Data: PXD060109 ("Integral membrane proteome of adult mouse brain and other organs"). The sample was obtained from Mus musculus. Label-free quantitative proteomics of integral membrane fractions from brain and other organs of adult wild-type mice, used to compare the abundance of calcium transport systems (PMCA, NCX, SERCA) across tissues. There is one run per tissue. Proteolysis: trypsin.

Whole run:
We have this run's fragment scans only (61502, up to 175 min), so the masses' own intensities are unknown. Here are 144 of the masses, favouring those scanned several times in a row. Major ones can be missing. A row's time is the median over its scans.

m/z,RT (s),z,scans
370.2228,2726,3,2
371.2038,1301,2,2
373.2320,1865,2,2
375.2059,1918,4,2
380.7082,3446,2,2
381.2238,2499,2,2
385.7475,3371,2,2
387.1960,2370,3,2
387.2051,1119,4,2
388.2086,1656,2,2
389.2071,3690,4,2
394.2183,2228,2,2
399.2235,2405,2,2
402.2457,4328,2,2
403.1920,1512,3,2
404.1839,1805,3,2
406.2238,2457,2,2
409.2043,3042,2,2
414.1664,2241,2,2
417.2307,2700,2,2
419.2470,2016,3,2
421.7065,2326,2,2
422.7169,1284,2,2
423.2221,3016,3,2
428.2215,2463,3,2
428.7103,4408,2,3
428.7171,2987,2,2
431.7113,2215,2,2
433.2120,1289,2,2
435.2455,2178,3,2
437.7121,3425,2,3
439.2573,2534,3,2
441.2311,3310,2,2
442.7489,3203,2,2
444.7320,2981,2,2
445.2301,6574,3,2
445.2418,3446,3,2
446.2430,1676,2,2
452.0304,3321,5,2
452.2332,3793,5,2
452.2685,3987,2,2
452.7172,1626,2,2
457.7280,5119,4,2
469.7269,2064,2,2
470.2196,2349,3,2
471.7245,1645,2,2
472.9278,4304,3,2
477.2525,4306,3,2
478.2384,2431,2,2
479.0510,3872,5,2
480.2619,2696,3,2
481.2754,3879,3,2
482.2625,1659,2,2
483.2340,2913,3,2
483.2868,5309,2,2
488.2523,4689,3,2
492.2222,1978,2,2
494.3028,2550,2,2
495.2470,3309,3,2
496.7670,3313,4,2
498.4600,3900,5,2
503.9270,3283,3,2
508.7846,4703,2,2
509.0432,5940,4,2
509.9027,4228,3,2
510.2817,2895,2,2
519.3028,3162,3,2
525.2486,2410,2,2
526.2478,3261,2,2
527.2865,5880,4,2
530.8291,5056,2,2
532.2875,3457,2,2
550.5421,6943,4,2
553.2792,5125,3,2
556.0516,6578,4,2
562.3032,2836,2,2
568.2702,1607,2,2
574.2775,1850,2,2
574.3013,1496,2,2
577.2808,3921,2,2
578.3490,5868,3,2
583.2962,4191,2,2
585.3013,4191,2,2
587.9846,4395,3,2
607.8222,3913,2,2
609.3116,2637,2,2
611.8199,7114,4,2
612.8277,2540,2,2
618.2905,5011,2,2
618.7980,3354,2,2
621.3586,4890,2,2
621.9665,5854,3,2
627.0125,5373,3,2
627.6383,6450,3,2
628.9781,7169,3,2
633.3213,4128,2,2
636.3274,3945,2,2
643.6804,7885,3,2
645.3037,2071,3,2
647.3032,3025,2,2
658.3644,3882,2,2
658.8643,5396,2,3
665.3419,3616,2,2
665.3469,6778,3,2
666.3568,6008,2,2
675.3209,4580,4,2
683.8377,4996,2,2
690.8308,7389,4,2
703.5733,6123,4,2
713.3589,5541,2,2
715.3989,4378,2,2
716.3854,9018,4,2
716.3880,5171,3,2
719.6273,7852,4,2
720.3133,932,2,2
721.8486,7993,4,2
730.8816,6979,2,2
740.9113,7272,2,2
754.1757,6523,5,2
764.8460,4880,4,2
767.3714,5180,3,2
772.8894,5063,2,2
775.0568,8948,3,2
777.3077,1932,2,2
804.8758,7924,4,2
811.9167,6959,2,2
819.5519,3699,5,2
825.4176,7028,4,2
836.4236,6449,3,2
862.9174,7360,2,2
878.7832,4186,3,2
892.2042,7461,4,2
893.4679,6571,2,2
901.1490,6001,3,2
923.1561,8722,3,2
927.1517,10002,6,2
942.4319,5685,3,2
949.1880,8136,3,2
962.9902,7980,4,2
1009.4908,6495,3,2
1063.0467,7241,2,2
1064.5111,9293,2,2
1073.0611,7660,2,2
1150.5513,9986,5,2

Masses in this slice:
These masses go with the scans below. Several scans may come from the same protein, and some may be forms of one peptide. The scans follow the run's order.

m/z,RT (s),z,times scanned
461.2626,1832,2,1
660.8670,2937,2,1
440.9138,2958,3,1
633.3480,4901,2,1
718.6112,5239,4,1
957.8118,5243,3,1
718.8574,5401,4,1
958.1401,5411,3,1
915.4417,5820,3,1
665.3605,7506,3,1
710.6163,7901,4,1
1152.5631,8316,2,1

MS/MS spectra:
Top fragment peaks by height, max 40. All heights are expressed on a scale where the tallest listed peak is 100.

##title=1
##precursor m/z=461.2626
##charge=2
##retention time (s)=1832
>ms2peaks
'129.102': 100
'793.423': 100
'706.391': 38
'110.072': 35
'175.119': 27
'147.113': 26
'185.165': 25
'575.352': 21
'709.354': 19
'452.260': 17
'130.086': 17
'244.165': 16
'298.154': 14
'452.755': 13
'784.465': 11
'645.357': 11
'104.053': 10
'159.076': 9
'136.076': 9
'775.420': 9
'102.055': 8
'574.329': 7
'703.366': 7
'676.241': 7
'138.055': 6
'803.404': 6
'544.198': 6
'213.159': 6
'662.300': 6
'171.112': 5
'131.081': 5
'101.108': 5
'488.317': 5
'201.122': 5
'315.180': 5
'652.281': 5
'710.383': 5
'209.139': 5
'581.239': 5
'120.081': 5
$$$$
Peak labels:
* 793.42 = y7
* 706.39 = y6
* 175.12 = y1
* 575.35 = y5
* 452.26 = p-H2O++
* 104.05 = immonium M
* 775.42 = y7-H2O
* 101.11 = a1
* 488.32 = y4
Match: KSMSTVIR - 99%

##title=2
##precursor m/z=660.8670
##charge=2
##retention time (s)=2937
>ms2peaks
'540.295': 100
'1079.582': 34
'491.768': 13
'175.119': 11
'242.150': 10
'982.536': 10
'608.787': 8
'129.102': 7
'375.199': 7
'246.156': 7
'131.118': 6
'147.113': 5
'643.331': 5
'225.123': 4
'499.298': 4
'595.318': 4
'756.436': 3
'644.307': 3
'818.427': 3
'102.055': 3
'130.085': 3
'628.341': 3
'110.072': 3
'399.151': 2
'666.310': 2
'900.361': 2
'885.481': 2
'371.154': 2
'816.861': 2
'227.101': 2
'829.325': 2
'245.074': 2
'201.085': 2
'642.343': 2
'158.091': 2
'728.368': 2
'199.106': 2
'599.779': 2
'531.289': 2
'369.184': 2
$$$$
Peak labels:
* 540.30 = y10++
* 1079.58 = y10
* 491.77 = y9++
* 175.12 = y1
* 242.15 = b2
* 982.54 = y9
* 225.12 = b2-NH3
* 499.30 = y5
* 595.32 = y11-H2O++
* 756.44 = y7
* 102.06 = immonium E
* 628.34 = y6
* 885.48 = y8
* 227.10 = internal PE
* 158.09 = y1-NH3
* 199.11 = internal PE-CO
* 531.29 = y10-H2O++
Match: IQPPEKEGGLPR - 99%

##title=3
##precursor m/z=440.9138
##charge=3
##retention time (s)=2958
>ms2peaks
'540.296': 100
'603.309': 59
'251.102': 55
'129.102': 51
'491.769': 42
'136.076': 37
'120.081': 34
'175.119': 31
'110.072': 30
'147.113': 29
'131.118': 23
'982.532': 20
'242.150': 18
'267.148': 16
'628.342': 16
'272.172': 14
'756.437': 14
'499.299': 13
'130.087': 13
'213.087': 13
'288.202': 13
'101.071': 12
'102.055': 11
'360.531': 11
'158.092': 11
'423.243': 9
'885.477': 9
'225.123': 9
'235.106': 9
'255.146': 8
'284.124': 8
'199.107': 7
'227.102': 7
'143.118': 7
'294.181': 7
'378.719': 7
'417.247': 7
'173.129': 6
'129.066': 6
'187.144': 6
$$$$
Same neutral mass as scan 2, at another charge and at about the same time. Recurring here: that scan's y1, y5, y6, y7, y8, y9, y9++ and y10++.
Peak labels:
* 540.30 = y10++
* 491.77 = y9++
* 175.12 = y1
* 982.53 = y9
* 242.15 = b2
* 628.34 = y6
* 272.17 = y2
* 756.44 = y7
* 499.30 = y5
* 101.07 = immonium Q
* 102.06 = immonium E
* 360.53 = y10+++
* 158.09 = y1-NH3
* 885.48 = y8
* 225.12 = b2-NH3
* 255.15 = y2-NH3
* 378.72 = y7++
Match: IQPPEKEGGLPR - 99%

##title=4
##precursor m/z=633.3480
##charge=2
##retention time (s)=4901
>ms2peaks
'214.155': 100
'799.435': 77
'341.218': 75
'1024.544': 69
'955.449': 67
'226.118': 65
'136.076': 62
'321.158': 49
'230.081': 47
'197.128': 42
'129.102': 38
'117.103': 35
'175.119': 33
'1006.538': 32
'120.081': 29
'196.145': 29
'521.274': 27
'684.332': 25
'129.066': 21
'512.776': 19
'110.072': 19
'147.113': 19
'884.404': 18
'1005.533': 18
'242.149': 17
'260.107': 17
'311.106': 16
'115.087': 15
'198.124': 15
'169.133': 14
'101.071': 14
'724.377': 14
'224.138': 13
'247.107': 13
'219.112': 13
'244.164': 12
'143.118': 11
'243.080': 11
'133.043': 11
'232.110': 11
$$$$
Peak labels:
* 214.16 = a2
* 799.44 = y7
* 341.22 = y3
* 1024.54 = y9
* 129.10 = y1-H2O
* 1006.54 = y9-H2O
* 120.08 = immonium F
* 684.33 = internal PQPDVF
* 512.78 = y9++
* 147.11 = y1
* 242.15 = b2
* 101.07 = a1
* 224.14 = b2-H2O
* 244.16 = y2
Match: QIPQPDVFPPK - 99%

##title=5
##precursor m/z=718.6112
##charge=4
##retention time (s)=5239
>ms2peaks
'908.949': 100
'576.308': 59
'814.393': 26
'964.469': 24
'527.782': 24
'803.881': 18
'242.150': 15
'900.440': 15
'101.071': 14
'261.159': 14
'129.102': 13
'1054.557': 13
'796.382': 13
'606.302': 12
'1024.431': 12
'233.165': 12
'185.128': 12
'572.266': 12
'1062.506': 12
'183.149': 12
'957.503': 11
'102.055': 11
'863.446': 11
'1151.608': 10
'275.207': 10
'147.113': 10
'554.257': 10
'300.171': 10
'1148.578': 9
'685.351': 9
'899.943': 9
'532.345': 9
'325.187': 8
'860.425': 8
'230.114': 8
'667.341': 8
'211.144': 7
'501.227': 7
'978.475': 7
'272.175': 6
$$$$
Peak labels:
* 908.95 = y16++
* 814.39 = b8
* 964.47 = y17-NH3++
* 803.88 = y14++
* 242.15 = internal IQ
* 900.44 = y16-NH3++
* 101.07 = immonium Q
* 129.10 = y1-H2O
* 796.38 = b8-H2O
* 606.30 = y16+++
* 185.13 = internal AL
* 572.27 = b6
* 183.15 = internal PL-CO
* 102.06 = immonium E
* 863.45 = y7
* 275.21 = y2
* 147.11 = y1
* 554.26 = b6-H2O
* 1148.58 = y10
* 685.35 = b7
* 899.94 = y16-H2O++
* 532.35 = y4
* 325.19 = internal PLN
* 860.43 = y15++
* 230.11 = b2
* 667.34 = b7-H2O
* 211.14 = internal PL
* 501.23 = b5
* 978.48 = y8
Match: TQDGVALEIQPLNSQEGLDSEDKEKK - 99%

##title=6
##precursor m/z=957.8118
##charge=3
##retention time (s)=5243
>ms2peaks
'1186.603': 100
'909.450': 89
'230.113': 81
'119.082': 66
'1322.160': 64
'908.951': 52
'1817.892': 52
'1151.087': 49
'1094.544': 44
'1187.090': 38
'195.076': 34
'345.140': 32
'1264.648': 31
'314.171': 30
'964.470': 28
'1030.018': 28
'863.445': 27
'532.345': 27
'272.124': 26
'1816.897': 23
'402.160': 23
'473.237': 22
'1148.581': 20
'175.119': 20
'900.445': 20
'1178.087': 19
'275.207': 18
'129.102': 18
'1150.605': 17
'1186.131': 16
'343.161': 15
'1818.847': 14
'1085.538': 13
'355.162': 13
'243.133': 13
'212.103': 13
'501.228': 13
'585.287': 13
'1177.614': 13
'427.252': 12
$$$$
Same neutral mass as scan 5, at another charge and at about the same time. Shared peaks include that scan's b2, b5, y2, y4, y7, y10 and y16++.
Peak labels:
* 909.45 = y16++ isotope
* 230.11 = b2
* 908.95 = y16++
* 345.14 = b3
* 314.17 = internal ALE
* 964.47 = y17-NH3++
* 863.45 = y7
* 532.35 = y4
* 272.12 = internal DGV
* 1816.90 = y16
* 402.16 = b4
* 473.24 = a5
* 1148.58 = y10
* 900.45 = y16-NH3++
* 275.21 = y2
* 129.10 = y1-H2O
* 343.16 = internal DGVA
* 1085.54 = y19-NH3++
* 212.10 = b2-H2O
* 501.23 = b5
* 427.25 = internal ALEI
Match: TQDGVALEIQPLNSQEGLDSEDKEKK - 90%

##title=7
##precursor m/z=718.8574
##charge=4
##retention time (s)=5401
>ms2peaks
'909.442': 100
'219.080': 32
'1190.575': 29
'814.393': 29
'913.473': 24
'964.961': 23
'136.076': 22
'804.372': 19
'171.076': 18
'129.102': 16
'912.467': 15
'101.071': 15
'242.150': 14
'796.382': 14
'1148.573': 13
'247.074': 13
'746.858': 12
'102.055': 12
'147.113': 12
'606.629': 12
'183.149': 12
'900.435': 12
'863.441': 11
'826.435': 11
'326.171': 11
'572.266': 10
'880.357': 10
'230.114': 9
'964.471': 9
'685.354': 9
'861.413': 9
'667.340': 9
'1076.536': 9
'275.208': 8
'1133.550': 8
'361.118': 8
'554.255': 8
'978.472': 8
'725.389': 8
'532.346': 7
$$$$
Compared with scan 5, the neutral mass is about 0.98 Da heavier. Recurring here: scan 5's b7, b8, y1, y2, y4, y7, y8 and y10. Shifted by that mass, divided by the ion's charge: that scan's y14++ to 804.37, y16++ to 909.44, y16+++ to 606.63.
Peak labels:
* 909.44 = y16++
* 814.39 = b8
* 964.96 = y17-NH3++
* 804.37 = y14++
* 129.10 = y1-H2O
* 101.07 = immonium Q
* 242.15 = internal IQ
* 796.38 = b8-H2O
* 1148.57 = y10
* 746.86 = y13++
* 102.06 = immonium E
* 147.11 = y1
* 606.63 = y16+++
* 900.44 = y16-H2O++
* 863.44 = y7
* 326.17 = internal PLN(+0.98)
* 572.27 = b6
* 230.11 = b2
* 964.47 = y17-H2O++
* 685.35 = b7
* 667.34 = b7-H2O
* 275.21 = y2
* 554.26 = b6-H2O
* 978.47 = y8
* 532.35 = y4
Match: TQDGVALEIQPLN(+0.98)SQEGLDSEDKEKK - 95%

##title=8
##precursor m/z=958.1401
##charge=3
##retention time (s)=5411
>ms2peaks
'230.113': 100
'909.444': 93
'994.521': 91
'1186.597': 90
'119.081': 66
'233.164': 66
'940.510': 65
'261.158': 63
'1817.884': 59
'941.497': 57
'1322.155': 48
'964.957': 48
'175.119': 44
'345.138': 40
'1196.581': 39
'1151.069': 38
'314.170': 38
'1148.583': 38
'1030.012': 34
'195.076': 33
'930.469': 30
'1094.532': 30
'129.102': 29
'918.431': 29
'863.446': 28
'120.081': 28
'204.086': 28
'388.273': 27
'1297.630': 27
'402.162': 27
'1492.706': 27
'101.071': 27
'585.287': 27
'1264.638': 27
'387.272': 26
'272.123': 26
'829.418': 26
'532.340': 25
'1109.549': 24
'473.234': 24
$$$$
Same neutral mass as scan 7, in a different charge state and at about the same time. The peaks in common include scan 7's b2, y4, y7, y10 and y16++.
Peak labels:
* 230.11 = b2
* 909.44 = y16++
* 1186.60 = y21++
* 1817.88 = y16
* 1322.16 = y24++
* 964.96 = y17-NH3++
* 345.14 = b3
* 1151.07 = y20++
* 314.17 = internal ALE
* 1148.58 = y10
* 1030.01 = y18++
* 1094.53 = y19++
* 129.10 = y1-H2O
* 863.45 = y7
* 402.16 = b4
* 1492.71 = y13
* 101.07 = immonium Q
* 1264.64 = y23++
* 272.12 = internal DGV
* 532.34 = y4
Match: TQDGVALEIQPLN(+0.98)SQEGLDSEDKEKK - 85%; or something else - 15%

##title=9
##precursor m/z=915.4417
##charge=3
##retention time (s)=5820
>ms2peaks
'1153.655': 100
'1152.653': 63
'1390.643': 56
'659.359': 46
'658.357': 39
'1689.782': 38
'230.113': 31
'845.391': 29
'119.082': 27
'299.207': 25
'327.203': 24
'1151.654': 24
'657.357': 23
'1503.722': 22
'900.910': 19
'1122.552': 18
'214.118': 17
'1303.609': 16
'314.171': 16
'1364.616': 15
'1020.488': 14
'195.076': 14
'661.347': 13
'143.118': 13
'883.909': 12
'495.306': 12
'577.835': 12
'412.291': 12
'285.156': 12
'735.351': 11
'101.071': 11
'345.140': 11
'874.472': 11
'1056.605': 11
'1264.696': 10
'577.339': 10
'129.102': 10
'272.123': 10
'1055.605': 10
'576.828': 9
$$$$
Against scan 8, the neutral mass is about 128.10 Da lighter. The peaks in common include scan 8's b2 and b3. Moved by the same mass, divided by the ion's charge: scan 8's y7 to 735.35 (y6 here), y10 to 1020.49 (y9 here), y13 to 1364.62 (y12 here), y16 to 1689.78 (y15 here), y16++ to 845.39 (y15++ here).
Peak labels:
* 1689.78 = y15
* 230.11 = b2
* 845.39 = y15++
* 900.91 = y16-NH3++
* 1122.55 = y20++
* 314.17 = internal ALE
* 1364.62 = y12
* 1020.49 = y9
* 735.35 = y6
* 101.07 = immonium Q
* 345.14 = b3
* 129.10 = y1-H2O
* 272.12 = internal DGV
Match: TQDGVALEIQPLN(+0.98)SQEGLDSEDKEK - 85%; or something else - 15%

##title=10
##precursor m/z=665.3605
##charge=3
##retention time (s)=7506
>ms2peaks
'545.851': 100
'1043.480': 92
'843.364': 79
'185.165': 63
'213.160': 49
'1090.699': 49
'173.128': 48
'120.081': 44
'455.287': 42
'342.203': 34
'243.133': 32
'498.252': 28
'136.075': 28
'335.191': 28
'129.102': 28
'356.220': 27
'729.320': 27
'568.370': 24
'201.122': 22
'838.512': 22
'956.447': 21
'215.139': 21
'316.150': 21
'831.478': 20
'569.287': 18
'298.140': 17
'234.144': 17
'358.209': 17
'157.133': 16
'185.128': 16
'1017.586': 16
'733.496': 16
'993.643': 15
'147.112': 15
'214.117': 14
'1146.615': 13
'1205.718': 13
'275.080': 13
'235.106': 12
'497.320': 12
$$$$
Peak labels:
* 1043.48 = y9
* 843.36 = y7
* 185.17 = a2
* 213.16 = b2
* 455.29 = b4
* 342.20 = b3
* 243.13 = internal LE
* 498.25 = y4
* 136.08 = immonium Y
* 335.19 = y3
* 129.10 = y1-H2O
* 729.32 = y6
* 568.37 = b5
* 838.51 = b8
* 956.45 = y8
* 215.14 = internal LE-CO
* 569.29 = y5
* 234.14 = y2
* 147.11 = y1
* 214.12 = internal VN
* 275.08 = internal NC(+57.02)
* 235.11 = internal AY
Match: VLELIVNGISINC(+57.02)AYTSK - 99%
Probable second peptide in the scan: LSDFAAALDPPLLIAKPNK (3+), giving b2 201.12, b3 316.15, y3 358.21, y9 993.64, y10 1090.70, y11 1205.72

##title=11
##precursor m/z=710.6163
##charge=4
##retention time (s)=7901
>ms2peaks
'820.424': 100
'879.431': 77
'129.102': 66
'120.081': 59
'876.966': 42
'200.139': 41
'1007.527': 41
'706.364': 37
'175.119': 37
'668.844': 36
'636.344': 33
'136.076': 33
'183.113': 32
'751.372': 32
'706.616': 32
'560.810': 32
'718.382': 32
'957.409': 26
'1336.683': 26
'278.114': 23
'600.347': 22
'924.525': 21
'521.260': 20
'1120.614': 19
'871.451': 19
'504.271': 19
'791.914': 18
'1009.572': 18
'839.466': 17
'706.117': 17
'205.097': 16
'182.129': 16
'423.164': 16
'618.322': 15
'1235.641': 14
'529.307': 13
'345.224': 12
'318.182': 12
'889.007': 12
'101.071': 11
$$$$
Peak labels:
* 820.42 = y14++
* 879.43 = y7
* 120.08 = immonium F
* 876.97 = y15++
* 200.14 = a2
* 1007.53 = y8
* 706.36 = p-NH3++++
* 175.12 = y1
* 668.84 = y11++
* 636.34 = y5
* 136.08 = immonium Y
* 751.37 = y6
* 706.62 = p-NH3++++ isotope
* 560.81 = y9++
* 718.38 = y12++
* 957.41 = b9-NH3
* 1336.68 = y11
* 1120.61 = y9
* 871.45 = y23+++
* 504.27 = y8++
* 791.91 = y13++
* 706.12 = p-H2O++++
* 205.10 = internal GF
* 618.32 = y10++
* 1235.64 = y10
* 345.22 = y3
* 318.18 = internal LGF
* 101.07 = a1
Match: QVGNKTEC(+57.02)GLLGFVTDLKQDYQAVR - 99%

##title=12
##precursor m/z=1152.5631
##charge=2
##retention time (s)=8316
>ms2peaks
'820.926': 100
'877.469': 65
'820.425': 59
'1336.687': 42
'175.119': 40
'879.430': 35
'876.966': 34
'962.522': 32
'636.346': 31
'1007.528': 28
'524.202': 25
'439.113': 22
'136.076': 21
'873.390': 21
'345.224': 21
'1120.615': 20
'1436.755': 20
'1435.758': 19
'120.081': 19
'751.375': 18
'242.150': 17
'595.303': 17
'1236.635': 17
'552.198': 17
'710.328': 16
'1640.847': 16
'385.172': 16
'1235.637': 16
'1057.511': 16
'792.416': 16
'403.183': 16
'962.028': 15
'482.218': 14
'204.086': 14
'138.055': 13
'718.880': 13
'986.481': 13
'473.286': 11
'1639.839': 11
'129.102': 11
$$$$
Compared with scan 11, the neutral mass is about 535.32 Da lighter. Recurring here: scan 11's y6, y7, y8, y9, y10, y11, y14++ and y15++.
Peak labels:
* 820.93 = y14++ isotope
* 877.47 = y15++ isotope
* 820.43 = y14++
* 1336.69 = y11
* 175.12 = y1
* 879.43 = y7
* 876.97 = y15++
* 962.52 = y17++ isotope
* 636.35 = y5
* 1007.53 = y8
* 524.20 = a5
* 439.11 = b4
* 136.08 = immonium Y
* 345.22 = y3
* 1120.62 = y9
* 1436.76 = y12 isotope
* 1435.76 = y12
* 120.08 = immonium F
* 751.38 = y6
* 1236.64 = y10 isotope
* 552.20 = b5
* 1640.85 = y14 isotope
* 1235.64 = y10
* 962.03 = y17++
* 473.29 = y4
* 1639.84 = y14
Match: TEC(+47.98)GLLGFVTDLKQDYQAVR - 85%; or something else - 15%

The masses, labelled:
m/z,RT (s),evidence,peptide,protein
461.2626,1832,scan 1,KSMSTVIR,Atp2b4
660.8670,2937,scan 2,IQPPEKEGGLPR,Atp2b4
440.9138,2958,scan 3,IQPPEKEGGLPR,Atp2b4
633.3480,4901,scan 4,QIPQPDVFPPK,Atp2b4
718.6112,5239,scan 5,TQDGVALEIQPLNSQEGLDSEDKEKK,Atp2b4
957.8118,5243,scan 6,TQDGVALEIQPLNSQEGLDSEDKEKK,Atp2b4
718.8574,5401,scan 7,TQDGVALEIQPLN(+0.98)SQEGLDSEDKEKK,Atp2b4
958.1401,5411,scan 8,TQDGVALEIQPLN(+0.98)SQEGLDSEDKEKK,Atp2b4
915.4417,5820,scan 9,TQDGVALEIQPLN(+0.98)SQEGLDSEDKEK,Atp2b4
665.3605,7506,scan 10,VLELIVNGISINC(+57.02)AYTSK,Atp2b4
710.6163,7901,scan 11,QVGNKTEC(+57.02)GLLGFVTDLKQDYQAVR,Atp2b4
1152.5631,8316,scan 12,TEC(+47.98)GLLGFVTDLKQDYQAVR,Atp2b4

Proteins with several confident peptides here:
- Scans 1, 2, 3, 4, 5, 6, 7, 8, 9, 10, 11 and 12: 8 peptides of Plasma membrane calcium-transporting ATPase 4 (Atp2b4, Q6Q477). These scans cover residues 316-341, 490-555 and 574-581 of its 1205 residues.